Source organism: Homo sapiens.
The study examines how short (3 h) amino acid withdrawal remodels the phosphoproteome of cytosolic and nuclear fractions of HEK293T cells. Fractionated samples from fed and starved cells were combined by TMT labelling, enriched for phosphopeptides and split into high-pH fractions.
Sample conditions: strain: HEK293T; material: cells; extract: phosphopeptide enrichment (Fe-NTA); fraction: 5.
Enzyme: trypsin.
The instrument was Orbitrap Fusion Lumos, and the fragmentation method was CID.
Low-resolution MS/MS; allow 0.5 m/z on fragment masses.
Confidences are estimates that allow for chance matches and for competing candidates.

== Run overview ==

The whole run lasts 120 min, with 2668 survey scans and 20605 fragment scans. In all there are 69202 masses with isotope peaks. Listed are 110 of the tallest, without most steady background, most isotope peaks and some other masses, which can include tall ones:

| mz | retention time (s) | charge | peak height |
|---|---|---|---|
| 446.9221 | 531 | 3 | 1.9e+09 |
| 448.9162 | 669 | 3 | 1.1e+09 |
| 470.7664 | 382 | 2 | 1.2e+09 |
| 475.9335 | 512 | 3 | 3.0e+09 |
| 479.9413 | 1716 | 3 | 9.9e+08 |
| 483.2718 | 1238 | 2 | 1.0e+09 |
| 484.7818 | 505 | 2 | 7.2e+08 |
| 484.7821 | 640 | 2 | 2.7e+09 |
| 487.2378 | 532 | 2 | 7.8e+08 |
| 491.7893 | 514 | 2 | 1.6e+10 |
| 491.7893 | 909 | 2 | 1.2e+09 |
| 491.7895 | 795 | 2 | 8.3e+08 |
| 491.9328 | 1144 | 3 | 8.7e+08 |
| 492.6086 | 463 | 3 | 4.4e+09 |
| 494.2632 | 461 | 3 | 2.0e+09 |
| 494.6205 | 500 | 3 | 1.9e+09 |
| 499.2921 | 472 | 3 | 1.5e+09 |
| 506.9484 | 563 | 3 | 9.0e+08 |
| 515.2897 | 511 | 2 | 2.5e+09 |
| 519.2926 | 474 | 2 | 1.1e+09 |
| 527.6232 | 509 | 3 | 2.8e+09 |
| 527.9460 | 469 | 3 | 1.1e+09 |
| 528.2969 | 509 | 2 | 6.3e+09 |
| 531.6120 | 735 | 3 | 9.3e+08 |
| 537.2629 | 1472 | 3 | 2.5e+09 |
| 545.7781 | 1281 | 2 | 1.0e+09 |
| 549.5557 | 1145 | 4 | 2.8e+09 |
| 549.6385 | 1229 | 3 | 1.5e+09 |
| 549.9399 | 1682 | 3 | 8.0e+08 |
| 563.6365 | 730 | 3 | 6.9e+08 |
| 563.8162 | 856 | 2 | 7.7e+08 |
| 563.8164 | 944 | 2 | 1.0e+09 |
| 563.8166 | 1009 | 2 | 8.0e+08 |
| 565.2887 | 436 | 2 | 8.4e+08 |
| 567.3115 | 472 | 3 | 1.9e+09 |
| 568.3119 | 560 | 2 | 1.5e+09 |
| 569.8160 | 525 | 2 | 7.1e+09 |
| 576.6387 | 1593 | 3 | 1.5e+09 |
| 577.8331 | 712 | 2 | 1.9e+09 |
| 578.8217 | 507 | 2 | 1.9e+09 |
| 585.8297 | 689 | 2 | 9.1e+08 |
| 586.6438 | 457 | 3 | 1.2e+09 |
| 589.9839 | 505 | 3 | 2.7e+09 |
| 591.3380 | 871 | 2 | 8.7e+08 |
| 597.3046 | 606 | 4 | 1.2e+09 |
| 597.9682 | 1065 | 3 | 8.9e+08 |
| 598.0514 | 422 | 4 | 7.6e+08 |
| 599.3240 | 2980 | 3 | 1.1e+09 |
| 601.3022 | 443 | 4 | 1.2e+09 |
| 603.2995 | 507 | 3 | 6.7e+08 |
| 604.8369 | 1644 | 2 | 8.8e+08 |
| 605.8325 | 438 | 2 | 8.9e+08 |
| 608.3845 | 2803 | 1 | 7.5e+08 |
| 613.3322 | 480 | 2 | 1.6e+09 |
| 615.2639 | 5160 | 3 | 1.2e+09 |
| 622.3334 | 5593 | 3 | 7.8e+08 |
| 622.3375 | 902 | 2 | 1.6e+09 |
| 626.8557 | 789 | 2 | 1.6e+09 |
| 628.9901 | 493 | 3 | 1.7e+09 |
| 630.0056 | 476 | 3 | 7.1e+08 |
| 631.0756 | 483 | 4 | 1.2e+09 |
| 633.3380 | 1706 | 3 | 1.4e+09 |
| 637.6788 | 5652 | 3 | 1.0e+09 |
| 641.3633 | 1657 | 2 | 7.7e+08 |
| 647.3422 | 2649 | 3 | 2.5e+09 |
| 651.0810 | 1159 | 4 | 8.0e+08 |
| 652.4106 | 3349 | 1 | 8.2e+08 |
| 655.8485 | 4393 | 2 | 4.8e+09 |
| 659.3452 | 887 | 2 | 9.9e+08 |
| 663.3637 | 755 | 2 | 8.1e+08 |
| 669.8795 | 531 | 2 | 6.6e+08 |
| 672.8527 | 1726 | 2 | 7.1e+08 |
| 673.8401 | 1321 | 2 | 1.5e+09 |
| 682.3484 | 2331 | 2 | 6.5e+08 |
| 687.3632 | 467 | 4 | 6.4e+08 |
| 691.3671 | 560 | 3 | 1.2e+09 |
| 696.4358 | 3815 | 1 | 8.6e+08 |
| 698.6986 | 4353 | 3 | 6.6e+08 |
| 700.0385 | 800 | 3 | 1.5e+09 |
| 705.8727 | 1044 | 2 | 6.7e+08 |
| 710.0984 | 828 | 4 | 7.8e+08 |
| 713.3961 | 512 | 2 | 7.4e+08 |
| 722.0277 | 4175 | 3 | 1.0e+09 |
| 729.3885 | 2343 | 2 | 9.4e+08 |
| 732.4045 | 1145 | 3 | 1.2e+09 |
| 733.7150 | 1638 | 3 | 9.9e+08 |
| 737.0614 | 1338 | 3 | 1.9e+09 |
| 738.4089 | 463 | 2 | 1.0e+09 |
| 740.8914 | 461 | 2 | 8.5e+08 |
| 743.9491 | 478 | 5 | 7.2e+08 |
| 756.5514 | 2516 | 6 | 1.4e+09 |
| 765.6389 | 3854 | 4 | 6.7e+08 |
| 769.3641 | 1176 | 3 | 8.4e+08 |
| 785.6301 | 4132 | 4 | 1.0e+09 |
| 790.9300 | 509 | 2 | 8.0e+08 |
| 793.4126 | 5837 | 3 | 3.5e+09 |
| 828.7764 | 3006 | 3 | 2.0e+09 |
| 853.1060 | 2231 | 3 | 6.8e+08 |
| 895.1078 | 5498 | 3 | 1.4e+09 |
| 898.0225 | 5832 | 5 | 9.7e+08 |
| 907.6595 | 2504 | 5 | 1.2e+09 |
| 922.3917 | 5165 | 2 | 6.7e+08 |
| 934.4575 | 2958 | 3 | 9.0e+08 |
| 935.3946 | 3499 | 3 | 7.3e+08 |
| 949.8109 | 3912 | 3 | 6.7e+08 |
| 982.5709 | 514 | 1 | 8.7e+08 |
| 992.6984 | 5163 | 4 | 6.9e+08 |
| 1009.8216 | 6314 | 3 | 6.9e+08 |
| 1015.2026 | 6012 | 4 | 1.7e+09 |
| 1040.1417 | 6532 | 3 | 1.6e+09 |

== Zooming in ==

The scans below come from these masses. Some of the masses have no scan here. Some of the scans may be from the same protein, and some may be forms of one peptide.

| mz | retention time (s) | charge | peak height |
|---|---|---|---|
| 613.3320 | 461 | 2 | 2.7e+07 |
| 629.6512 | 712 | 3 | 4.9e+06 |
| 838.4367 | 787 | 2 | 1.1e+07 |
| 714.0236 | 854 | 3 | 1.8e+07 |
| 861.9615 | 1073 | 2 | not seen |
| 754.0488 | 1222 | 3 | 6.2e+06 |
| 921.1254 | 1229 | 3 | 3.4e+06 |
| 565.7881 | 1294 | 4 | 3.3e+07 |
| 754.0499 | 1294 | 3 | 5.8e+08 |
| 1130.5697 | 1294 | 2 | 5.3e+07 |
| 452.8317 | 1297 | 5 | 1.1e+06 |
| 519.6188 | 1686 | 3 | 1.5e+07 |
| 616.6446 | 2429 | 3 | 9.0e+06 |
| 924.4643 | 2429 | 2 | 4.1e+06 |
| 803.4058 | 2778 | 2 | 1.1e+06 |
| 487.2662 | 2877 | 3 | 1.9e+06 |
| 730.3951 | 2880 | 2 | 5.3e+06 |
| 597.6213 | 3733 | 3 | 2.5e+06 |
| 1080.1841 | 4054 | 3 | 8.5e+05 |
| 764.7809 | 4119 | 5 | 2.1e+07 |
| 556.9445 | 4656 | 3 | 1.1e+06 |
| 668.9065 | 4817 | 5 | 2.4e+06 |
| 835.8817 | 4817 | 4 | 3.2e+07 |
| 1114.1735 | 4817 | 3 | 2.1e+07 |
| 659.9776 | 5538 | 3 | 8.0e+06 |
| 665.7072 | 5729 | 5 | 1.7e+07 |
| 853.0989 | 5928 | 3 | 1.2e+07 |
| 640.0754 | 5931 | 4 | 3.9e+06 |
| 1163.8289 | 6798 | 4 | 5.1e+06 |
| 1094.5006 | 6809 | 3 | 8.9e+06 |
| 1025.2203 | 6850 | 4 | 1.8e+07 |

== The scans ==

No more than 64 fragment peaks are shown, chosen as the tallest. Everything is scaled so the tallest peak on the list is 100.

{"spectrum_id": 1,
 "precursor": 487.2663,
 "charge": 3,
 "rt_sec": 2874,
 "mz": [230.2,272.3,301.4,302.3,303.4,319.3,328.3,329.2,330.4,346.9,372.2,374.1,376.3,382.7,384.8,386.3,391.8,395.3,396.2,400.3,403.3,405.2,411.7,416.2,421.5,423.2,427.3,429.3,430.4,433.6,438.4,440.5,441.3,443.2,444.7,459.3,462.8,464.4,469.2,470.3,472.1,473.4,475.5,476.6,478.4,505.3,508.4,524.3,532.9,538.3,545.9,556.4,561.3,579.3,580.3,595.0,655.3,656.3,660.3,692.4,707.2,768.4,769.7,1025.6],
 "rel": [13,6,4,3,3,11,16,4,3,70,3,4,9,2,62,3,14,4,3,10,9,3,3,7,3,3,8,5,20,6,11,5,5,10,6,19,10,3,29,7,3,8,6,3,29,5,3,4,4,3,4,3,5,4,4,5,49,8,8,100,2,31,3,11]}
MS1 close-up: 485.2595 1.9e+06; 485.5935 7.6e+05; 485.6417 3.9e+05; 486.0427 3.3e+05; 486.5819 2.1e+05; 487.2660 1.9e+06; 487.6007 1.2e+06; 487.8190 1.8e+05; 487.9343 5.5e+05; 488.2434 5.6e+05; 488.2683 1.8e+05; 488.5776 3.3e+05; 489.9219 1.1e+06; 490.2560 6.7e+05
Suggested sequence: (tmt)-APASVLPAAT(ph)PR (99%)
Protein: cAMP-dependent protein kinase type II-alpha regulatory subunit (PRKAR2A, P13861)
Matched peaks:
524.3: y(4)
692.4: y(6)
346.9: y(6) 2+
403.3: y(7) 2+
580.3: y(11) 2+
469.2: b(3)
556.4: b(4)
655.3: b(5)
328.3: b(5) 2+
768.4: b(6)
384.8: b(6) 2+
538.3: b(4)-H2O
545.9: b(10)-H3PO4 2+
441.3: a(3)
470.3: b(3) iso1
656.3: b(5) iso1

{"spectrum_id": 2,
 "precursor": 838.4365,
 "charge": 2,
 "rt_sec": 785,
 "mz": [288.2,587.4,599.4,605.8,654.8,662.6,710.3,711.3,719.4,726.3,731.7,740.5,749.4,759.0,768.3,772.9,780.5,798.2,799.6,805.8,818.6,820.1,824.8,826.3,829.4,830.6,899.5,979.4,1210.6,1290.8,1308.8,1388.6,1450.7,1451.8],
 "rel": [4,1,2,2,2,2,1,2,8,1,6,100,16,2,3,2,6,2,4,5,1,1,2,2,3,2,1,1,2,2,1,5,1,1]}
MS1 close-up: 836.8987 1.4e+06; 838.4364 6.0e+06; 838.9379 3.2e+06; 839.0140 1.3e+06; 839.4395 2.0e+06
Suggested sequence: (tmt)-K(tmt)S(ph)RS(ph)PVDLR (90%)
Protein: Serine/threonine-protein kinase PRP4 homolog (PRP4K, Q13523)
Matched peaks:
288.2: y(2)
1388.6: b(7)
749.4: y(6)-NH3
979.4: b(4)-H3PO4
1290.8: b(7)-H3PO4
829.4: p-H2O 2+

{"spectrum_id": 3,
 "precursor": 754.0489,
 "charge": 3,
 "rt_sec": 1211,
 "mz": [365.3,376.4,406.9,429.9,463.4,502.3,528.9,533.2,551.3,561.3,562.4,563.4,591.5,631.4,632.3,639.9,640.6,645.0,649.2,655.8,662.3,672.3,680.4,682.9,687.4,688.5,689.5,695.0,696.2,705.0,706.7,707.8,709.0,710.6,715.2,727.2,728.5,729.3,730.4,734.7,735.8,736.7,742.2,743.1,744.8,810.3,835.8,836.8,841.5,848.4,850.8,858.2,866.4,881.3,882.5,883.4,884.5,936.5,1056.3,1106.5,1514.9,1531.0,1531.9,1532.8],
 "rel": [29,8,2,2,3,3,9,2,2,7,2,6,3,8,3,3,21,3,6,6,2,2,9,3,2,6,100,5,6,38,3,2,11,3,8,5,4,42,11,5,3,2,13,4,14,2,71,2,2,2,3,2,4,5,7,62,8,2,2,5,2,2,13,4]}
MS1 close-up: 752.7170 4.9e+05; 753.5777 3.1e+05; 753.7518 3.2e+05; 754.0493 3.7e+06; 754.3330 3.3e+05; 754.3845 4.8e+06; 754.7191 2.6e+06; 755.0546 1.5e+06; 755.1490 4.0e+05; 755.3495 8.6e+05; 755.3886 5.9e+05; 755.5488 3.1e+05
Suggested sequence: (tmt)-PSQVNGAPGS(ph)PTEPAGQK(tmt) (99%)
Protein: Myb-binding protein 1A (MYBBP1A, Q9BQG0)
Matched peaks:
376.4: y(1)
561.3: y(3)
729.3: y(5)
365.3: y(5) 2+
429.9: y(6) 2+
528.9: y(8) 2+
689.5: y(11) 2+
810.3: y(14) 2+
883.4: b(7)
1531.9: b(13)
563.4: y(9)-H3PO4 2+
680.4: y(11)-H2O 2+
866.4: b(7)-NH3
1106.5: b(10)-H3PO4
640.6: y(11)-H3PO4 2+ or y(10) 2+
744.8: y(13)-NH3 2+ or y(13)-H2O 2+
562.4: y(3) iso1
730.4: y(5) iso1
884.5: b(7) iso1
1532.8: b(13) iso1

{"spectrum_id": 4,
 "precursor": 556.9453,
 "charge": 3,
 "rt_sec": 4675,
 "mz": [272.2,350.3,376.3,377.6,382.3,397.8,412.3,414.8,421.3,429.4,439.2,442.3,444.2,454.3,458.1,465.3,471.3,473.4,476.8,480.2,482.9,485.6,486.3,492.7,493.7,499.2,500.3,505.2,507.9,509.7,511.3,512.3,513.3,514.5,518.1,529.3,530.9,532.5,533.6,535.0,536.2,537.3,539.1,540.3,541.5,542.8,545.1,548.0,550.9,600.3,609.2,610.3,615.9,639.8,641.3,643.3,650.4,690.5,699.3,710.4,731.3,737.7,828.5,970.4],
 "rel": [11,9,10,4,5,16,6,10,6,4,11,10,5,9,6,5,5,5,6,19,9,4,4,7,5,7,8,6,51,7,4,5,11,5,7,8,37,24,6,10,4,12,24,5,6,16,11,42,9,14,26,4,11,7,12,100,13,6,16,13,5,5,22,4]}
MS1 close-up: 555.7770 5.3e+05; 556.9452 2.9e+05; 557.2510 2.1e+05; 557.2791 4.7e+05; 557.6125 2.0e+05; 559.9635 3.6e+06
Suggested sequence: (tmt)-EQLVEMTGLS(ph)PR (99%)
Protein: Insulin gene enhancer protein ISL-2 (ISL2, Q96A47) (or a close relative)
Matched peaks:
272.2: y(2)
439.2: y(3)
609.2: y(5)
710.4: y(6)
970.4: y(8)
600.3: b(3)
828.5: b(5)
414.8: b(5) 2+
480.2: b(6) 2+
530.9: b(7) 2+
615.9: b(9) 2+
454.3: y(4)-H3PO4
511.3: y(5)-H3PO4
542.8: y(10)-H3PO4 2+
650.4: b(10)-H3PO4 2+
699.3: b(4) or b(10) 2+
610.3: y(5) iso1

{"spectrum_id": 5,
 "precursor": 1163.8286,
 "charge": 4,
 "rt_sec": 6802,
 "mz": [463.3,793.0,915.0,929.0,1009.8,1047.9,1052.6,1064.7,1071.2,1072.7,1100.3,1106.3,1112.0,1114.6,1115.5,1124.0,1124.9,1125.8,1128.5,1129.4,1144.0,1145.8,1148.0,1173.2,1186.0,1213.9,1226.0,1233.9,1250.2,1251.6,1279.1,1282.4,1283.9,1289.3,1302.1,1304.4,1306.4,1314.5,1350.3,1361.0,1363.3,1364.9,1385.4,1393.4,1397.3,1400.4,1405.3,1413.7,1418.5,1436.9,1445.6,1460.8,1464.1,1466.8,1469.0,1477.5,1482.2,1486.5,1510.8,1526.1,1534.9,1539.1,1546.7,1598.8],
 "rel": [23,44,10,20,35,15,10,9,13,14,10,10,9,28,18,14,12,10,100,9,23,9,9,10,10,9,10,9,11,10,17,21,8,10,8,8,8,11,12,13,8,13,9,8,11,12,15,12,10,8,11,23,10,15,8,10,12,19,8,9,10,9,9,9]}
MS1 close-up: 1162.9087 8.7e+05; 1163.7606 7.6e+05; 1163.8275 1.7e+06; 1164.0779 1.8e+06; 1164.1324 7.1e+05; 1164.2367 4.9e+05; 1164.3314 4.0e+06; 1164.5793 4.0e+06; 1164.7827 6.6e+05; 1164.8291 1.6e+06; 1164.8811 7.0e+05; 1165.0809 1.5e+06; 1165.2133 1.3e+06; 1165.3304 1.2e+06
Suggested sequence: (tmt)-LGPQNFIDETS(ph)DIENLLK(tmt)EEEDYK(tmt)EENNDSK(tmt) (55%); or (tmt)-LGPQNFIDET(ph)SDIENLLK(tmt)EEEDYK(tmt)EENNDSK(tmt) (35%)
Same sequence; the site is what is uncertain.
Protein: Ribosome biogenesis protein BMS1 homolog (BMS1, Q14692)
Matched peaks, taking the likeliest candidate:
463.3: y(2)
1064.7: y(7)
793.0: y(9) 2+
915.0: y(11) 2+
1279.1: y(15) 2+
929.0: y(17) 3+
1009.8: y(19) 3+
1418.5: y(29) 3+
1114.6: b(8)
1283.9: b(18) 2+
1477.5: b(21) 2+
1534.9: b(22) 2+
1413.7: b(11)-H3PO4
1115.5: b(8) iso1

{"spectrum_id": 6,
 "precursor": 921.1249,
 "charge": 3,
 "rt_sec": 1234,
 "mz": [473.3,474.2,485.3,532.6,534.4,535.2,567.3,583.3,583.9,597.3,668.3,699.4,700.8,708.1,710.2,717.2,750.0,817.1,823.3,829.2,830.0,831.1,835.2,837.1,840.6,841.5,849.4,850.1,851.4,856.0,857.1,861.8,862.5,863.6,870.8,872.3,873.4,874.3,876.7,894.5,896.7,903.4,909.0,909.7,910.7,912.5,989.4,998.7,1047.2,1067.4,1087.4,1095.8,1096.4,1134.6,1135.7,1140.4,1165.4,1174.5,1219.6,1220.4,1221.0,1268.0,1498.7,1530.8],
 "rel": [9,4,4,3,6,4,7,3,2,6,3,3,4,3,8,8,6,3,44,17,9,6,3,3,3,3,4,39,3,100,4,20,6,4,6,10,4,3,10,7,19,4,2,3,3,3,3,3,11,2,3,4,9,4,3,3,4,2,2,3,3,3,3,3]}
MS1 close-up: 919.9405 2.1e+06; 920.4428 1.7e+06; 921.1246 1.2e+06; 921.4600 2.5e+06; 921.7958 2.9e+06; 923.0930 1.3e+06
Suggested sequence: (tmt)-SPAPGAPTRS(ph)PST(ph)PAK(tmt)S(ph)PK(tmt) (70%); or (tmt)-SPAPGAPTRS(ph)PS(ph)TPAK(tmt)S(ph)PK(tmt) (25%)
Same sequence; the site is what is uncertain.
Protein: Myb-binding protein 1A (MYBBP1A, Q9BQG0)
Matched peaks, taking the likeliest candidate:
473.3: y(2)
1530.8: y(9)
849.4: y(10) 2+
485.3: b(3)
710.2: b(6)
668.3: y(8)-H3PO4 2+
567.3: b(10)-H3PO4 2+
1498.7: b(13)-H3PO4
750.0: b(13)-H3PO4 2+
1096.4: b(17)-H3PO4 2+
474.2: y(2) iso1

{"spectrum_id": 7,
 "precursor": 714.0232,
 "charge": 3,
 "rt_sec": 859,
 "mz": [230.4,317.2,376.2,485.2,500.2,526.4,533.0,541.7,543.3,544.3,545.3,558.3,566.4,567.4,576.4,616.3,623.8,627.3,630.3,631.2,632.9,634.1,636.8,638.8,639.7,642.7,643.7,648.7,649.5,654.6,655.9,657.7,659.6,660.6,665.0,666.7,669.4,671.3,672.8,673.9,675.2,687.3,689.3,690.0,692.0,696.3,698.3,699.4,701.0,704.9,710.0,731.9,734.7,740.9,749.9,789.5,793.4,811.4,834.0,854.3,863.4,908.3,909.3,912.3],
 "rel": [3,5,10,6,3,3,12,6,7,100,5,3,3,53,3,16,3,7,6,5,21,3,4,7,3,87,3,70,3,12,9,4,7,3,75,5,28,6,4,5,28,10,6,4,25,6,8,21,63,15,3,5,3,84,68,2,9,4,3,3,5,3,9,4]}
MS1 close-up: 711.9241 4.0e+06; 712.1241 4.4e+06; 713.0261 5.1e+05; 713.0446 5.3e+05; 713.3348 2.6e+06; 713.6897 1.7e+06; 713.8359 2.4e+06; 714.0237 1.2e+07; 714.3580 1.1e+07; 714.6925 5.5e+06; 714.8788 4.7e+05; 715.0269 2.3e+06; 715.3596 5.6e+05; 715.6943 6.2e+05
Suggested sequence: (tmt)-SPAPGAPTRS(ph)PST(ph)PAK(tmt) (45%); or (tmt)-SPAPGAPT(ph)RSPST(ph)PAK(tmt) (25%); or (tmt)-SPAPGAPTRS(ph)PS(ph)TPAK(tmt) (15%); or (tmt)-SPAPGAPT(ph)RSPS(ph)TPAK(tmt) (5%)
Same sequence; the site is what is uncertain.
Protein: Myb-binding protein 1A (MYBBP1A, Q9BQG0)
Matched peaks, taking the likeliest candidate:
376.2: y(1)
544.3: y(3)
909.3: y(6)
317.2: b(1)
485.2: b(3)
533.0: b(9) 2+
665.0: b(11) 2+
627.3: y(4)-H3PO4
811.4: y(6)-H3PO4
567.4: b(10)-H3PO4 2+
655.9: b(11)-H2O 2+
659.6: b(12)-H3PO4 2+
699.4: b(12)-H2O 2+
749.9: b(13)-H3PO4 2+
834.0: b(15)-H3PO4 2+
616.3: b(10) 2+ or b(11)-H3PO4 2+
545.3: y(3) iso1

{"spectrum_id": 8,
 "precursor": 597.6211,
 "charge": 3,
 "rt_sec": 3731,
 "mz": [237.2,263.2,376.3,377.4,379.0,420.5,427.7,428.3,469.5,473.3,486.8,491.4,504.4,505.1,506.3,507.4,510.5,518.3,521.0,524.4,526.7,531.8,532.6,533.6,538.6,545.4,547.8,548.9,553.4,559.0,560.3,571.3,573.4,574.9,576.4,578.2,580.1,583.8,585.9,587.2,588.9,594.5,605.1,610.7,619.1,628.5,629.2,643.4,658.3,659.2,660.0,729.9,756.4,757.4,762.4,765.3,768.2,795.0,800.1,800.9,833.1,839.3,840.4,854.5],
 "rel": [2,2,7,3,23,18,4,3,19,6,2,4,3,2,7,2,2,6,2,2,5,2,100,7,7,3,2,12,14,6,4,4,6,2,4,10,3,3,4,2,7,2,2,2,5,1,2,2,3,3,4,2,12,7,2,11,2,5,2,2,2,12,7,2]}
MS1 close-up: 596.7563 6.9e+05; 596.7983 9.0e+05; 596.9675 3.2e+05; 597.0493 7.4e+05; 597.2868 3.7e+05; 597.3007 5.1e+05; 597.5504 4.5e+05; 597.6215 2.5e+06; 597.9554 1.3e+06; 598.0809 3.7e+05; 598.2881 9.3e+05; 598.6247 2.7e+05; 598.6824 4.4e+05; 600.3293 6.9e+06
Suggested sequence: (tmt)-FEIHT(ph)PVS(ph)DK(tmt) (99%)
Protein: Transcription termination factor 1 (TTF1, Q15361)
Matched peaks:
376.3: y(1)
491.4: y(2)
658.3: y(3)
854.5: y(5)
427.7: y(5) 2+
643.4: y(8) 2+
506.3: b(2)
756.4: b(4)
473.3: y(2)-H2O
560.3: y(3)-H3PO4
420.5: b(5)-H3PO4 2+
379.0: b(4) 2+ or y(5)-H3PO4 2+
469.5: b(5) 2+ or y(6)-H3PO4 2+
578.2: y(7)-NH3 2+ or y(7)-H2O 2+
507.4: b(2) iso1

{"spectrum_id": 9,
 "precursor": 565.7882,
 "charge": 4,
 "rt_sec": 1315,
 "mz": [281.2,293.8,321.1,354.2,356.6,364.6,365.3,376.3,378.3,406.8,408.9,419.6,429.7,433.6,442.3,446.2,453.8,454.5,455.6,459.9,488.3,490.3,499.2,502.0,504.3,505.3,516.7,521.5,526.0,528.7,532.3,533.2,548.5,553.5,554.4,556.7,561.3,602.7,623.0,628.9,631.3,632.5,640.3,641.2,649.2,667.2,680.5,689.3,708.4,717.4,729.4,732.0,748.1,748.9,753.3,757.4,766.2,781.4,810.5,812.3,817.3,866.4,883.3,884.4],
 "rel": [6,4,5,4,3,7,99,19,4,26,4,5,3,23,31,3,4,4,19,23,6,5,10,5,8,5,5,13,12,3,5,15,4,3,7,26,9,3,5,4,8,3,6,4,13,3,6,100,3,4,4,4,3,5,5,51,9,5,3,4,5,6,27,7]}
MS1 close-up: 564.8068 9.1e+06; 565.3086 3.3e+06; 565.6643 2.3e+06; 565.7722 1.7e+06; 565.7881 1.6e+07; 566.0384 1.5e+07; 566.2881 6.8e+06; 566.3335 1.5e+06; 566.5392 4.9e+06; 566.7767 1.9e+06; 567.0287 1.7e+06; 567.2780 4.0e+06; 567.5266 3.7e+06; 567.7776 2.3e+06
The same neutral mass as scan 3, at another charge, but 2 min later. Shared peaks include scan 3's b(7), y(1), y(3), y(5), y(5) 2+ and y(11) 2+.
Suggested sequence: (tmt)-PSQVNGAPGS(ph)PTEPAGQK(tmt) (98%)
Protein: Myb-binding protein 1A (MYBBP1A, Q9BQG0)
Matched peaks:
376.3: y(1)
504.3: y(2)
561.3: y(3)
729.4: y(5)
365.3: y(5) 2+
689.3: y(11) 2+
812.3: b(6)
406.8: b(6) 2+
883.3: b(7)
442.3: b(7) 2+
757.4: b(13)-H2O 2+
766.2: b(13) 2+ or b(14)-H3PO4 2+
884.4: b(7) iso1

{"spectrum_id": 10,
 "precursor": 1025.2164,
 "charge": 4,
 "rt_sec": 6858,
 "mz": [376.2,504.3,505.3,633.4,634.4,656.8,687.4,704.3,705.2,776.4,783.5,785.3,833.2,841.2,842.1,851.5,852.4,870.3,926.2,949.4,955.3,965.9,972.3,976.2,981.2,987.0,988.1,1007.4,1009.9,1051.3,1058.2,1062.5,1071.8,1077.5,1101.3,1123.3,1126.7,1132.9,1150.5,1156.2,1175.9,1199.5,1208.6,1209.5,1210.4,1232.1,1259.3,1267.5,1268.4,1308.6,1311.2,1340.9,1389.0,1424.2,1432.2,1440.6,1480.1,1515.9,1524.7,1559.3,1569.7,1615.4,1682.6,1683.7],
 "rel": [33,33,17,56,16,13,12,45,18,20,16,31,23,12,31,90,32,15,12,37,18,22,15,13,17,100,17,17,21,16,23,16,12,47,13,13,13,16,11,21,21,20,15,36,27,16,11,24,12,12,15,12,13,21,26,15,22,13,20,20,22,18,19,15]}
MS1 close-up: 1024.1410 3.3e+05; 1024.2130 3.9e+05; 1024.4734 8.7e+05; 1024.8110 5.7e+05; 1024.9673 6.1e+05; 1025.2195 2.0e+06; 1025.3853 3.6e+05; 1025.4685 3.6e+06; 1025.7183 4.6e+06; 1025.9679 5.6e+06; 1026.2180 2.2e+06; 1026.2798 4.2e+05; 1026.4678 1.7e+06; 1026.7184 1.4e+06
Suggested sequence: (tmt)-ALGGEDS(ph)ENEEELGDEAM(ox)M(ox)ALDQSLASLFAEQK(tmt) (90%)
Protein: Myb-binding protein 1A (MYBBP1A, Q9BQG0)
Matched peaks:
376.2: y(1)
504.3: y(2)
633.4: y(3)
704.3: y(4)
851.5: y(5)
783.5: y(12) 2+
949.4: y(15) 2+
1058.2: y(17) 2+
1208.6: y(20) 2+
1515.9: y(25) 2+
1440.6: b(11)
1569.7: b(12)
785.3: b(12) 2+
1682.6: b(13)
842.1: b(13) 2+
1101.3: b(18) 2+
1267.5: b(21) 2+
1389.0: b(23) 2+
1432.2: b(24) 2+
687.4: y(4)-NH3
1051.3: y(7) or b(8)-NH3
634.4: y(3) iso1
705.2: y(4) iso1
852.4: y(5) iso1
1683.7: b(13) iso1

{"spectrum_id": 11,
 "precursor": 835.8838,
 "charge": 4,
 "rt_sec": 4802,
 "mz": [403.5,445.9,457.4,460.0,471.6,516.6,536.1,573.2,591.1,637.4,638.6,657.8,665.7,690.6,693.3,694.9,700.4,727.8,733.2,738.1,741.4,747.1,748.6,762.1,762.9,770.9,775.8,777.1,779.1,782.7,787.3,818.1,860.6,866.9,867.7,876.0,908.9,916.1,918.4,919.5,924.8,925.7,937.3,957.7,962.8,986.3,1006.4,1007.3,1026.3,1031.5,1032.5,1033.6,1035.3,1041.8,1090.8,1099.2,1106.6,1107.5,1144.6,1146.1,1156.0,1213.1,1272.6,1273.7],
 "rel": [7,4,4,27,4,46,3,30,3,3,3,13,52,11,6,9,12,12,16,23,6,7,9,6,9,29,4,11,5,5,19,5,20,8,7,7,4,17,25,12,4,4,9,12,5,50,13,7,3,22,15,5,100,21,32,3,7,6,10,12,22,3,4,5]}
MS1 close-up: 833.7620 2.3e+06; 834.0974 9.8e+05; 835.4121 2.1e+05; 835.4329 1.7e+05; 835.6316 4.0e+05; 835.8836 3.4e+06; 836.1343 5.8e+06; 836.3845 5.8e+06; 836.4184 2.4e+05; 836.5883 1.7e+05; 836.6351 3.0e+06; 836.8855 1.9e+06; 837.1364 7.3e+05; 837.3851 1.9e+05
Suggested sequence: (tmt)-VQSGM(ox)GLILQGYES(ph)GS(ph)EEEGEIHEK(tmt) (95%)
Protein: Serine/threonine-protein kinase PRP4 homolog (PRP4K, Q13523)
Matched peaks:
777.1: y(11) 2+
860.6: y(12) 2+
924.8: y(13) 2+
1006.4: y(14) 2+
1035.3: y(15) 2+
690.6: y(15) 3+
1099.2: y(16) 2+
733.2: y(16) 3+
770.9: y(17) 3+
457.4: b(2)
918.4: b(7)
1031.5: b(8)
1144.6: b(9)
1272.6: b(10)
747.1: b(12) 2+
727.8: y(11)-H3PO4 2+
876.0: y(13)-H3PO4 2+
916.1: y(13)-H2O 2+
986.3: y(15)-H3PO4 2+
1106.6: y(17)-H3PO4 2+
516.6: b(8) 2+ or a(3)
738.1: b(12)-H2O 2+ or y(17)-H3PO4 3+
748.6: b(5) or y(10) 2+
957.7: y(14)-H3PO4 2+ or b(16)-H3PO4 2+
919.5: b(7) iso1
1032.5: b(8) iso1

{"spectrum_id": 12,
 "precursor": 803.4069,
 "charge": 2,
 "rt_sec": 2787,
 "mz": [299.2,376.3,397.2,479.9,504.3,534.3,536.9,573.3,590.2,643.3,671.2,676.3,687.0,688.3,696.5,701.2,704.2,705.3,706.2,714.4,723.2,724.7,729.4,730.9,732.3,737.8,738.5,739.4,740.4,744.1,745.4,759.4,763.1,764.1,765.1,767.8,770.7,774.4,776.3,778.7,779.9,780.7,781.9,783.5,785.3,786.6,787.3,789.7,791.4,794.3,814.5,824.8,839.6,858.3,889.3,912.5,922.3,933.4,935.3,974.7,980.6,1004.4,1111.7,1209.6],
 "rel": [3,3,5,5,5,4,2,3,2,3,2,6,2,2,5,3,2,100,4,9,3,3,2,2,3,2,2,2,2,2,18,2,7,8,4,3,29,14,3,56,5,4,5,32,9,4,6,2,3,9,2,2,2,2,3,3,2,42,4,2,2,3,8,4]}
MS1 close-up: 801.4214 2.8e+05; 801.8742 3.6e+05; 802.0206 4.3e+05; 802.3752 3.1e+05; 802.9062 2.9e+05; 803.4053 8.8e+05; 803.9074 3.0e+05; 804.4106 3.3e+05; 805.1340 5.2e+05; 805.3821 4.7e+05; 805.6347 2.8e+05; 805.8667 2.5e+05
Suggested sequence: (tmt)-S(ph)PSLLQS(ph)GAK(tmt) (85%)
Protein: Myb-binding protein 1A (MYBBP1A, Q9BQG0)
Matched peaks:
376.3: y(1)
504.3: y(3)
671.2: y(4)
912.5: y(6)
1209.6: y(9)
397.2: b(1)
573.3: y(4)-H3PO4
814.5: y(6)-H3PO4
1111.7: y(9)-H3PO4
676.3: b(4)-H2O
1004.4: b(7)-H3PO4
794.3: p-H2O 2+

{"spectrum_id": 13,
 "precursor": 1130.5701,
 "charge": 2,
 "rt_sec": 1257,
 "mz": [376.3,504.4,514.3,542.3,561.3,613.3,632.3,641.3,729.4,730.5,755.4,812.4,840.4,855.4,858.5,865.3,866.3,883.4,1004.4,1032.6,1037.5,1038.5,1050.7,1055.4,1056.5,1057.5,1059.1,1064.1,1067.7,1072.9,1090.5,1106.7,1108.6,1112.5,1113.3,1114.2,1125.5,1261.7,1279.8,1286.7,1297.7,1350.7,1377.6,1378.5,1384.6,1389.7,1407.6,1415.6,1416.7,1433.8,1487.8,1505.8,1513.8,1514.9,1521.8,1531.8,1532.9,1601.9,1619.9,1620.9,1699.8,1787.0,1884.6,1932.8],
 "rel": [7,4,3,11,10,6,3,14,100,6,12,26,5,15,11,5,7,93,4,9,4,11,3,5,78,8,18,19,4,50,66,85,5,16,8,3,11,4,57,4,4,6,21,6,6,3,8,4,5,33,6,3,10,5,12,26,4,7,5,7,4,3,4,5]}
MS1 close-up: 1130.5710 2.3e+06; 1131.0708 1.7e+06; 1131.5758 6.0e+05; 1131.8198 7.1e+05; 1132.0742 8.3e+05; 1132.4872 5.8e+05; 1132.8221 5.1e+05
Same neutral mass as scan 3, in a different charge state. The peaks in common include scan 3's b(7), b(13), y(1), y(3) and y(5).
Suggested sequence: (tmt)-PSQVNGAPGS(ph)PTEPAGQK(tmt) (99%)
Protein: Myb-binding protein 1A (MYBBP1A, Q9BQG0)
Matched peaks:
376.3: y(1)
504.4: y(2)
561.3: y(3)
632.3: y(4)
729.4: y(5)
858.5: y(6)
1056.5: y(8)
1377.6: y(11)
1619.9: y(14)
542.3: b(3)
641.3: b(4)
755.4: b(5)
812.4: b(6)
883.4: b(7)
1037.5: b(9)
1531.8: b(13)
1699.8: b(15)
840.4: y(6)-H2O
1038.5: y(8)-H2O
1125.5: y(9)-H3PO4
1279.8: y(11)-H3PO4
1350.7: y(12)-H3PO4
1407.6: y(13)-H3PO4
1487.8: y(13)-H2O
1521.8: y(14)-H3PO4
1620.9: y(15)-H3PO4
866.3: b(7)-NH3
1106.7: b(10)-H3PO4
1384.6: b(12)-H2O
1433.8: b(13)-H3PO4
1513.8: b(13)-H2O
1787.0: b(17)-H3PO4
514.3: a(3)
613.3: a(4)
855.4: a(7)
730.5: y(5) iso1
1057.5: y(8) iso1
1378.5: y(11) iso1
1514.9: b(13)-H2O iso1
1532.9: b(13) iso1

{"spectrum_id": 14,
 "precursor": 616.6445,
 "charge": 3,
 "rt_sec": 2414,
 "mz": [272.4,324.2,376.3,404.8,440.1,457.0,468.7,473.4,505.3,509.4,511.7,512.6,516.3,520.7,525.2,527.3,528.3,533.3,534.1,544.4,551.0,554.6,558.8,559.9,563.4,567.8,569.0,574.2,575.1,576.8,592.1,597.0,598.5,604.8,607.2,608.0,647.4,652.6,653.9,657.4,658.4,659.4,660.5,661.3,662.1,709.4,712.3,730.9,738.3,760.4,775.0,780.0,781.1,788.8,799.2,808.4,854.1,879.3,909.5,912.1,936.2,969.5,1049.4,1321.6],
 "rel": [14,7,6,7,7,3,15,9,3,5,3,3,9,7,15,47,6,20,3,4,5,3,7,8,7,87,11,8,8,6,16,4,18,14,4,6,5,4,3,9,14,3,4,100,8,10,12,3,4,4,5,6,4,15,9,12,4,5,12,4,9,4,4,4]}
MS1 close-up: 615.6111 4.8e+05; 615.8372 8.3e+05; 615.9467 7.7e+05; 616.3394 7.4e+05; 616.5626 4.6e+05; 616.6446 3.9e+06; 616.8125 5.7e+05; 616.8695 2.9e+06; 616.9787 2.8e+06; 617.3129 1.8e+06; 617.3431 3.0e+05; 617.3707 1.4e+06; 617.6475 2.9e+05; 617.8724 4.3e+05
Suggested sequence: (tmt)-SS(ph)PGAVAGLSNAPGTPR (90%); or (tmt)-S(ph)SPGAVAGLSNAPGTPR (10%)
Same sequence; the site is what is uncertain.
Protein: Single-stranded DNA-binding protein 4 (SSBP4, Q9BWG4)
Matched peaks, taking the likeliest candidate:
272.4: y(2)
527.3: y(5)
598.5: y(6)
712.3: y(7)
799.2: y(8)
457.0: y(9) 2+
969.5: y(10)
520.7: y(11) 2+
709.4: b(5)
808.4: b(6)
879.3: b(7)
936.2: b(8)
468.7: b(8) 2+
1049.4: b(9)
525.2: b(9) 2+
1321.6: b(12)
661.3: b(12) 2+
738.3: b(14) 2+
516.3: b(9)-H2O 2+
559.9: b(10)-H2O 2+
576.8: b(11)-H3PO4 2+
788.8: b(15) 2+ or b(16)-H3PO4 2+
528.3: y(5) iso1

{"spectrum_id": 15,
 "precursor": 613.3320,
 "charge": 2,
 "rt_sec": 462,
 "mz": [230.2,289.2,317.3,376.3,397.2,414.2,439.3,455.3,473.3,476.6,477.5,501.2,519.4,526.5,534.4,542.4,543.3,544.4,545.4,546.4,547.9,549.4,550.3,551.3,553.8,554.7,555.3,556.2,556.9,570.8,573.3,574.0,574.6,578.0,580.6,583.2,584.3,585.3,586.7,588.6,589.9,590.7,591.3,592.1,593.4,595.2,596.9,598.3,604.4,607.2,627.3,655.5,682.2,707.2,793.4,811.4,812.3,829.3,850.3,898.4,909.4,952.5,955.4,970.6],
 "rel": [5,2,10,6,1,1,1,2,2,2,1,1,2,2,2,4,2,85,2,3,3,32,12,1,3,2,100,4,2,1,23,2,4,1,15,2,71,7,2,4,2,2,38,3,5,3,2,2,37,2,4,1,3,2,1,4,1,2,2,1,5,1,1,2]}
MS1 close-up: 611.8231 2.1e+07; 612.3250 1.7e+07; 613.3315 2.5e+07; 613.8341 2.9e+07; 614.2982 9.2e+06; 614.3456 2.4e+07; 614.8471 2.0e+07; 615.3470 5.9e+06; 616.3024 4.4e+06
Suggested sequence: (tmt)-SPST(ph)PAK(tmt) (85%)
Protein: Myb-binding protein 1A (MYBBP1A, Q9BQG0)
Matched peaks:
376.3: y(1)
544.4: y(3)
909.4: y(6)
317.3: b(1)
682.2: b(4)
627.3: y(4)-H3PO4
811.4: y(6)-H3PO4
584.3: b(4)-H3PO4
604.4: p-H2O 2+
545.4: y(3) iso1
585.3: b(4)-H3PO4 iso1
812.3: y(6)-H3PO4 iso1

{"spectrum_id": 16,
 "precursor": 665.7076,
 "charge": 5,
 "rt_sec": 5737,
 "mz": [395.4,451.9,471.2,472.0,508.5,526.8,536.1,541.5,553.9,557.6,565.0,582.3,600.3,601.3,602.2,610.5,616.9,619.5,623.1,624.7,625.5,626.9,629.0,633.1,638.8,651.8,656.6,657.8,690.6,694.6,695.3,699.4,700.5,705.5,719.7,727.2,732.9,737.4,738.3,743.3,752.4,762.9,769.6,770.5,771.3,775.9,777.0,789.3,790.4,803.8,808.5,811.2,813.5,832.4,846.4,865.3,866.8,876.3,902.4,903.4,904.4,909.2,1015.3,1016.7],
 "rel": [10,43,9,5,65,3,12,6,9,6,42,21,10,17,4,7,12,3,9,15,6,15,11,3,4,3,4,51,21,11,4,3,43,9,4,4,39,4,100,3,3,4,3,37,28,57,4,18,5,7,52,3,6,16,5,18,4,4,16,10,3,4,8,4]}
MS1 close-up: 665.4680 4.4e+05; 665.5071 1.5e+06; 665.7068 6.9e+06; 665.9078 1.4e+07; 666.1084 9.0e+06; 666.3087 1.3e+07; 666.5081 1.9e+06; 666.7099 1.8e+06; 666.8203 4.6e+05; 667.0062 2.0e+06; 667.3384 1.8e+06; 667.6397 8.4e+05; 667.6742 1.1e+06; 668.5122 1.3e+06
Compared with scan 11, the neutral mass is about 16.00 Da lighter. Recurring here: that scan's y(16) 3+ and y(17) 3+. Shifted by that mass: scan 11's b(7) to 902.4.
Suggested sequence: (tmt)-VQSGMGLILQGYES(ph)GS(ph)EEEGEIHEK(tmt) (70%); or (tmt)-VQSGMGLILQGY(ph)ESGS(ph)EEEGEIHEK(tmt) (20%); or (tmt)-VQSGMGLILQGY(ph)ES(ph)GSEEEGEIHEK(tmt) (5%)
Same sequence; the site is what is uncertain.
Protein: Serine/threonine-protein kinase PRP4 homolog (PRP4K, Q13523)
Matched peaks, taking the likeliest candidate:
471.2: y(6) 2+
600.3: y(8) 2+
616.9: y(13) 3+
732.9: y(16) 3+
770.5: y(17) 3+
808.5: y(18) 3+
865.3: y(20) 3+
601.3: b(4)
789.3: b(6)
395.4: b(6) 2+
902.4: b(7)
629.0: b(10) 2+
737.4: y(4)-H2O
699.4: y(10)-H3PO4 2+
771.3: b(6)-H2O
602.2: b(4) iso1
790.4: b(6) iso1
903.4: b(7) iso1

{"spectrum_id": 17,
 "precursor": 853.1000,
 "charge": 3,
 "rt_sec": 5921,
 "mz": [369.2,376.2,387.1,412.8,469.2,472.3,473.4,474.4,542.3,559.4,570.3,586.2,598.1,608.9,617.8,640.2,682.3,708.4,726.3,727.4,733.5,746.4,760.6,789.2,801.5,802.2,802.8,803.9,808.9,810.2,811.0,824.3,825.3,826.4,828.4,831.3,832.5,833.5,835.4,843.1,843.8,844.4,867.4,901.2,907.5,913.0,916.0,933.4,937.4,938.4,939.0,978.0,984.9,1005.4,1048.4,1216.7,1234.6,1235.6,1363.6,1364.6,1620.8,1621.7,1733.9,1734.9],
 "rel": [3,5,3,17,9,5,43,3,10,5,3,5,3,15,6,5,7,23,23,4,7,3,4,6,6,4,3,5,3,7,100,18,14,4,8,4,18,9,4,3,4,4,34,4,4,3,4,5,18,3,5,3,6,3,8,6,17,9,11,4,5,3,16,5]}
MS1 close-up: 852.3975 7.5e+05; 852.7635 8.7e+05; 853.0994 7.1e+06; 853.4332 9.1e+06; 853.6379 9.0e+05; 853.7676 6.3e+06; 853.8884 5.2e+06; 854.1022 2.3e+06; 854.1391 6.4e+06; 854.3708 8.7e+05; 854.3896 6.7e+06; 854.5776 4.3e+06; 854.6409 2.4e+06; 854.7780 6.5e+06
Suggested sequence: (tmt)-ELNFVTDSVEQELPSS(ph)PK(tmt) (95%)
Protein: Centrosomal protein of 76 kDa (CEP76, Q8TAP6)
Matched peaks:
376.2: y(1)
473.4: y(2)
640.2: y(3)
824.3: y(5)
412.8: y(5) 2+
937.4: y(6)
469.2: y(6) 2+
913.0: y(14) 2+
472.3: b(2)
586.2: b(3)
733.5: b(4)
832.5: b(5)
933.4: b(6)
1234.6: b(9)
617.8: b(9) 2+
1363.6: b(10)
682.3: b(10) 2+
1620.8: b(12)
811.0: b(12) 2+
1733.9: b(13)
867.4: b(13) 2+
916.0: b(14) 2+
542.3: y(3)-H3PO4
726.3: y(5)-H3PO4
803.9: y(12)-H2O 2+
1216.7: b(9)-H2O
608.9: b(9)-H2O 2+
474.4: y(2) iso1
833.5: b(5) iso1
938.4: y(6) iso1
1235.6: b(9) iso1
1364.6: b(10) iso1
1621.7: b(12) iso1
1734.9: b(13) iso1

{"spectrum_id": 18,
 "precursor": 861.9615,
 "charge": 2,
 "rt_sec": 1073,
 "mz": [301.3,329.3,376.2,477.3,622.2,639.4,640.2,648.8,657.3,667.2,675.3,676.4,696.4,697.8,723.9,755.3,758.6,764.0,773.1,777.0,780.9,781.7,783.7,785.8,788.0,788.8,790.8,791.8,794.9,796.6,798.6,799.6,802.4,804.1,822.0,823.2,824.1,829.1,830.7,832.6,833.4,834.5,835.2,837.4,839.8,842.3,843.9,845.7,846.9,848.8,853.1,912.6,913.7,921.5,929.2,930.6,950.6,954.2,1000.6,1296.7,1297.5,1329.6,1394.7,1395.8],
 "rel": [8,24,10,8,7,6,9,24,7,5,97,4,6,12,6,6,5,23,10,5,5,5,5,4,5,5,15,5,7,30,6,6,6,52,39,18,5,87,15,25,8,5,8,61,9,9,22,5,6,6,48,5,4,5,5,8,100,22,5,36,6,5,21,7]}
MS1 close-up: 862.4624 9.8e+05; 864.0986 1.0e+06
Suggested sequence: (tmt)-VPAQANGT(ph)PTTK(tmt) (98%)
Protein: Myb-binding protein 1A (MYBBP1A, Q9BQG0)
Matched peaks:
376.2: y(1)
477.3: y(2)
675.3: y(4)
1394.7: y(11)
697.8: y(11) 2+
329.3: b(1)
696.4: b(5)
657.3: y(4)-H2O
758.6: y(5)-H3PO4
1000.6: y(8)-H3PO4
640.2: y(10)-H2O 2+
1296.7: y(11)-H3PO4
648.8: y(11)-H3PO4 2+
950.6: b(8)-H3PO4
1329.6: b(11)-H2O
301.3: a(1)
853.1: p-H2O 2+
676.4: y(4) iso1
1395.8: y(11) iso1

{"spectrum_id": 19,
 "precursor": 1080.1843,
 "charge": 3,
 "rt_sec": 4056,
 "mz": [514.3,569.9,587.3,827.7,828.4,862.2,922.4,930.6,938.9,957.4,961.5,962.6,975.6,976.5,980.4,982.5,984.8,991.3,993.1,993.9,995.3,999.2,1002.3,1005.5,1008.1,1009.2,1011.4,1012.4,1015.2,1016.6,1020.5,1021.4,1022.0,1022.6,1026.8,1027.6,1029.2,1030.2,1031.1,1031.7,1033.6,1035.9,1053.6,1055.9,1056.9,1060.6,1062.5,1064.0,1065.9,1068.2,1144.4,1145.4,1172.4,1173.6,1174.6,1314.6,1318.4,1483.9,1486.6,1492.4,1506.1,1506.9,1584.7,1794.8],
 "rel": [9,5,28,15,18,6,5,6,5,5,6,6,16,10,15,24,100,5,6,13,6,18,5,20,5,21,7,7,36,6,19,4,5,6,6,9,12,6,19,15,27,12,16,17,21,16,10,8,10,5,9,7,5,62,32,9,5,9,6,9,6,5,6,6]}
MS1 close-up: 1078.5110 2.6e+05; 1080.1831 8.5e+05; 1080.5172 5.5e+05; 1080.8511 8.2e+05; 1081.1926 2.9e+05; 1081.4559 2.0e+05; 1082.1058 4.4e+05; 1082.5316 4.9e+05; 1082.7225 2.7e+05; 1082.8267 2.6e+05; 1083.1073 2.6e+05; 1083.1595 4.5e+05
Suggested sequence: (tmt)-VSMGK(tmt)PDPLRDS(ph)GTDDQEEEPLER (55%); or (tmt)-VSMGK(tmt)PDPLRDSGT(ph)DDQEEEPLER (35%)
Same sequence; the site is what is uncertain.
Protein: Ribonuclease H2 subunit C (RNASEH2C, Q8TDP1)
Matched peaks, taking the likeliest candidate:
514.3: y(4)
1144.4: y(9)
1584.7: y(13)
984.8: y(16) 2+
1033.6: y(17) 2+
1318.4: y(20) 2+
961.5: b(5)
1173.6: b(7)
828.4: b(11) 2+
1011.4: y(8)-H2O
1012.4: y(8)-NH3
1486.6: y(13)-H3PO4
999.2: b(15)-H3PO4 2+
1056.9: b(16)-H3PO4 2+
1314.6: b(20)-H3PO4 2+
1483.9: b(23)-H3PO4 2+
587.3: b(7) 2+ or b(4)-NH3
1145.4: y(9) iso1
1174.6: b(7) iso1

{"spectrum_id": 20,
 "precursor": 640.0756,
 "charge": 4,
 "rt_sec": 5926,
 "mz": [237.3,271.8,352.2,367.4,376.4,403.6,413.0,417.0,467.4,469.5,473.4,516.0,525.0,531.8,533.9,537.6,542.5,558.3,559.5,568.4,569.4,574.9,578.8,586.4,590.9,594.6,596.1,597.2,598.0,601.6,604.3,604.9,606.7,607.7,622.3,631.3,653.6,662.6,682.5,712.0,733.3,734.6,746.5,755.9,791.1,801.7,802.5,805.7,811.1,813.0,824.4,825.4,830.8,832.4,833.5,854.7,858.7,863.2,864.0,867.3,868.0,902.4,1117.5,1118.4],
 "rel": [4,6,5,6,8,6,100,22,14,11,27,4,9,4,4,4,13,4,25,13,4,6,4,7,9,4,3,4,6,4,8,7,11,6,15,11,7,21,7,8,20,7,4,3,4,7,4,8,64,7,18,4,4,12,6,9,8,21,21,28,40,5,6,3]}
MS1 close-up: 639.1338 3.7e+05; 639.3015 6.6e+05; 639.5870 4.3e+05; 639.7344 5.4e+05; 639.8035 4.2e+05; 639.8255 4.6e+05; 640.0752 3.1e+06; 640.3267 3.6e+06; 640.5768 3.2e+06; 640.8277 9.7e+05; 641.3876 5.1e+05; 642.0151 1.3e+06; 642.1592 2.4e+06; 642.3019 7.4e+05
The same neutral mass as scan 17, in a different charge state and at about the same time. Recurring here: that scan's b(10) 2+, b(12) 2+, b(13) 2+, y(1), y(2), y(5), y(5) 2+ and y(6) 2+.
Suggested sequence: (tmt)-ELNFVTDSVEQELPSS(ph)PK(tmt) (98%)
Protein: Centrosomal protein of 76 kDa (CEP76, Q8TAP6)
Matched peaks:
376.4: y(1)
473.4: y(2)
824.4: y(5)
413.0: y(5) 2+
469.5: y(6) 2+
662.6: y(9) 2+
712.0: y(10) 2+
813.0: y(12) 2+
863.2: y(13) 2+
586.4: b(3)
733.3: b(4)
832.4: b(5)
417.0: b(5) 2+
467.4: b(6) 2+
682.5: b(10) 2+
811.1: b(12) 2+
867.3: b(13) 2+
542.5: y(3)-H3PO4
622.3: y(3)-H2O
271.8: y(3)-H3PO4 2+
1117.5: b(8)-H2O
558.3: a(3)
525.0: b(7) 2+ or y(7)-H2O 2+
568.4: b(8) 2+ or b(3)-H2O
825.4: y(5) iso1
833.5: b(5) iso1

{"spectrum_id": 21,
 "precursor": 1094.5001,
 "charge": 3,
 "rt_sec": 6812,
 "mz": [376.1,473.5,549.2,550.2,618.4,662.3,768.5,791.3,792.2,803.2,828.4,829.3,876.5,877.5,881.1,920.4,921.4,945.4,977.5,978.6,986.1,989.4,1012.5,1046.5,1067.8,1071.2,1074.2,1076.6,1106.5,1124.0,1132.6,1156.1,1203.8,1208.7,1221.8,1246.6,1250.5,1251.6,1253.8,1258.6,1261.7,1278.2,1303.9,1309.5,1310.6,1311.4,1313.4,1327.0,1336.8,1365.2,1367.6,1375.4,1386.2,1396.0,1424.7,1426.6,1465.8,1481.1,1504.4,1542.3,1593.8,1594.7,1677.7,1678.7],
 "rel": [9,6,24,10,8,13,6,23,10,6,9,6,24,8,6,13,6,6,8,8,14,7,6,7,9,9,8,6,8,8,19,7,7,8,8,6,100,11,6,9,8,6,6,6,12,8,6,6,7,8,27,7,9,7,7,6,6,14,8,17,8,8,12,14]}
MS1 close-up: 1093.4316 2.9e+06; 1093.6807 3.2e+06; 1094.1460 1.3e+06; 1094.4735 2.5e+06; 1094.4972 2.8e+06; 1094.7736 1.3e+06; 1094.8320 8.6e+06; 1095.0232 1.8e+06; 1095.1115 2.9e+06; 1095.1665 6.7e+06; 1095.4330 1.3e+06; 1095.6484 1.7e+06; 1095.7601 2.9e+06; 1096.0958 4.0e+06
Suggested sequence: (tmt)-LIYGTVTEDNEEEDDDT(ph)LEELGGLFR (90%)
Protein: Ribosome biogenesis protein BMS1 homolog (BMS1, Q14692)
Matched peaks:
549.2: y(5)
662.3: y(6)
791.3: y(7)
920.4: y(8)
876.5: b(6)
977.5: b(7)
1106.5: b(8)
1593.8: b(12)
1310.6: b(20) 2+
1396.0: b(22) 2+
1481.1: b(24) 2+
1426.6: y(12)-H2O
1132.6: b(18)-H3PO4 2+
1261.7: b(20)-H3PO4 2+
550.2: y(5) iso1
792.2: y(7) iso1
877.5: b(6) iso1
921.4: y(8) iso1
1594.7: b(12) iso1

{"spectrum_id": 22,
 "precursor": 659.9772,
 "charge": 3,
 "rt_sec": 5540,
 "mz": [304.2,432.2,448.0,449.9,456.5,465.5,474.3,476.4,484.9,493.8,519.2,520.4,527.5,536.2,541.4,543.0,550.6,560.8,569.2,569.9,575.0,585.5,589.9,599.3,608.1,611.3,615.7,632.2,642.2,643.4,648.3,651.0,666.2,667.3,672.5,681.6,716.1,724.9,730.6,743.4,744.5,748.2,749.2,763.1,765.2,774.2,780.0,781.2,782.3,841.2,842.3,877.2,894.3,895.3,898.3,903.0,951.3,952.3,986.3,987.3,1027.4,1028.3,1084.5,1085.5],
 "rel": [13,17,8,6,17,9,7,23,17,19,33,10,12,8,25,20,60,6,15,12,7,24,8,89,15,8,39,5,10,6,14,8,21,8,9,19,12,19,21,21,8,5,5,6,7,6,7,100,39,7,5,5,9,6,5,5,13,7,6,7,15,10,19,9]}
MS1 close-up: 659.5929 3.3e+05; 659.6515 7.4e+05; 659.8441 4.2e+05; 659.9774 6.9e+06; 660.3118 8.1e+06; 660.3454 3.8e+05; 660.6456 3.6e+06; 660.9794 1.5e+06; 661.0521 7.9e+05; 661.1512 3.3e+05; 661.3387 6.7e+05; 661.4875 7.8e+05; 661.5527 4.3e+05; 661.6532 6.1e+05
Suggested sequence: (tmt)-IMS(ph)SIGEGIDFSQER (50%); or (tmt)-IMSS(ph)IGEGIDFSQER (45%)
Same sequence; the site is what is uncertain.
Protein: Ankyrin repeat and SAM domain-containing protein 1A (ANKS1A, Q92625)
Matched peaks, taking the likeliest candidate:
304.2: y(2)
432.2: y(3)
519.2: y(4)
666.2: y(5)
781.2: y(6)
448.0: y(7) 2+
951.3: y(8)
476.4: y(8) 2+
569.2: y(10) 2+
474.3: b(2)
841.2: b(5)
898.3: b(6)
1027.4: b(7)
1084.5: b(8)
543.0: b(8) 2+
599.3: b(9) 2+
730.6: b(11) 2+
743.4: b(5)-H3PO4
465.5: b(7)-H3PO4 2+
493.8: b(8)-H3PO4 2+
550.6: b(9)-H3PO4 2+
608.1: b(10)-H3PO4 2+
681.6: b(11)-H3PO4 2+
724.9: b(12)-H3PO4 2+
520.4: y(4) iso1
667.3: y(5) iso1
744.5: b(5)-H3PO4 iso1
782.3: y(6) iso1
842.3: b(5) iso1
952.3: y(8) iso1
1028.3: b(7) iso1
1085.5: b(8) iso1

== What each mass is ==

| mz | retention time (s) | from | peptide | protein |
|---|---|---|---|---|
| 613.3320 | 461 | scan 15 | (tmt)-SPST(ph)PAK(tmt) | MYBBP1A |
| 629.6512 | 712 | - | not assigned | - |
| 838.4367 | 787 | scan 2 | (tmt)-K(tmt)S(ph)RS(ph)PVDLR | PRP4K |
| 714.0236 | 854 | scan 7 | (tmt)-SPAPGAPTRS(ph)PST(ph)PAK(tmt) (site uncertain) | MYBBP1A |
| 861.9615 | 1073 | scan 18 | (tmt)-VPAQANGT(ph)PTTK(tmt) | MYBBP1A |
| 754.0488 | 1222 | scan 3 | (tmt)-PSQVNGAPGS(ph)PTEPAGQK(tmt) | MYBBP1A |
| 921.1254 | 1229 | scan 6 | (tmt)-SPAPGAPTRS(ph)PST(ph)PAK(tmt)S(ph)PK(tmt) (site uncertain) | MYBBP1A |
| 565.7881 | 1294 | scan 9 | (tmt)-PSQVNGAPGS(ph)PTEPAGQK(tmt) | MYBBP1A |
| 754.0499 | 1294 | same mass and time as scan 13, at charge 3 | (tmt)-PSQVNGAPGS(ph)PTEPAGQK(tmt) | MYBBP1A |
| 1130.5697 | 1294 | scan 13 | (tmt)-PSQVNGAPGS(ph)PTEPAGQK(tmt) | MYBBP1A |
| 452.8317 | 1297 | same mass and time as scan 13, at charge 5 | (tmt)-PSQVNGAPGS(ph)PTEPAGQK(tmt) | MYBBP1A |
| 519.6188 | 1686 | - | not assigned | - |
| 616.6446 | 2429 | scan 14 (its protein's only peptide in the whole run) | (tmt)-SS(ph)PGAVAGLSNAPGTPR (site uncertain) | SSBP4 (rests on one peptide) |
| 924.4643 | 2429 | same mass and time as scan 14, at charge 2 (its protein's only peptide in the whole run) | (tmt)-SS(ph)PGAVAGLSNAPGTPR (site uncertain) | SSBP4 (rests on one peptide) |
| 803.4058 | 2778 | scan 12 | (tmt)-S(ph)PSLLQS(ph)GAK(tmt) | MYBBP1A |
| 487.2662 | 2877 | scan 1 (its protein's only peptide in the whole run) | (tmt)-APASVLPAAT(ph)PR | PRKAR2A (rests on one peptide) |
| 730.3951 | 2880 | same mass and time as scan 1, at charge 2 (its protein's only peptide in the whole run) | (tmt)-APASVLPAAT(ph)PR | PRKAR2A (rests on one peptide) |
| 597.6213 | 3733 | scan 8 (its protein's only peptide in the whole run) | (tmt)-FEIHT(ph)PVS(ph)DK(tmt) | TTF1 (rests on one peptide) |
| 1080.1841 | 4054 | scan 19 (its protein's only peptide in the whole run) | (tmt)-VSMGK(tmt)PDPLRDS(ph)GTDDQEEEPLER (site uncertain) | RNASEH2C (rests on one peptide) |
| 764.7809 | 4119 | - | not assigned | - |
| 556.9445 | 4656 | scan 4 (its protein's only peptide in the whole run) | (tmt)-EQLVEMTGLS(ph)PR | ISL2 (or a close relative) (rests on one peptide) |
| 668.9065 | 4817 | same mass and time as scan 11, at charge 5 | (tmt)-VQSGM(ox)GLILQGYES(ph)GS(ph)EEEGEIHEK(tmt) | PRP4K |
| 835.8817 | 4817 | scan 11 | (tmt)-VQSGM(ox)GLILQGYES(ph)GS(ph)EEEGEIHEK(tmt) | PRP4K |
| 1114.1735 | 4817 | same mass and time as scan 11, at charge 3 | (tmt)-VQSGM(ox)GLILQGYES(ph)GS(ph)EEEGEIHEK(tmt) | PRP4K |
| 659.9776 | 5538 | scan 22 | (tmt)-IMS(ph)SIGEGIDFSQER (site uncertain) | ANKS1A |
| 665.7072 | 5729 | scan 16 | (tmt)-VQSGMGLILQGYES(ph)GS(ph)EEEGEIHEK(tmt) (site uncertain) | PRP4K |
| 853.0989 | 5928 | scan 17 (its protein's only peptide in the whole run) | (tmt)-ELNFVTDSVEQELPSS(ph)PK(tmt) | CEP76 (rests on one peptide) |
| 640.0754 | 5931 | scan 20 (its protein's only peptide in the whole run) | (tmt)-ELNFVTDSVEQELPSS(ph)PK(tmt) | CEP76 (rests on one peptide) |
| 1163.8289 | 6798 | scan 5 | (tmt)-LGPQNFIDETS(ph)DIENLLK(tmt)EEEDYK(tmt)EENNDSK(tmt) (site uncertain) | BMS1 |
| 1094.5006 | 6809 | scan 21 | (tmt)-LIYGTVTEDNEEEDDDT(ph)LEELGGLFR | BMS1 |
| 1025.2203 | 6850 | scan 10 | (tmt)-ALGGEDS(ph)ENEEELGDEAM(ox)M(ox)ALDQSLASLFAEQK(tmt) | MYBBP1A |

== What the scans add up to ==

- Scans 2, 11 and 16: 2 peptides of Serine/threonine-protein kinase PRP4 homolog (PRP4K, Q13523). These scans cover residues 129-153 and 291-299 of its 1007 residues.
- Scans 3, 6, 7, 9, 10, 12, 13, 15 and 18: 7 peptides of Myb-binding protein 1A (MYBBP1A, Q9BQG0). These scans cover residues 769-801, 1220-1250, 1258-1275 and 1308-1317 of its 1328 residues.
- Scans 5 and 21: 2 peptides of Ribosome biogenesis protein BMS1 homolog (BMS1, Q14692). These scans cover residues 629-659 and 692-717 of its 1282 residues.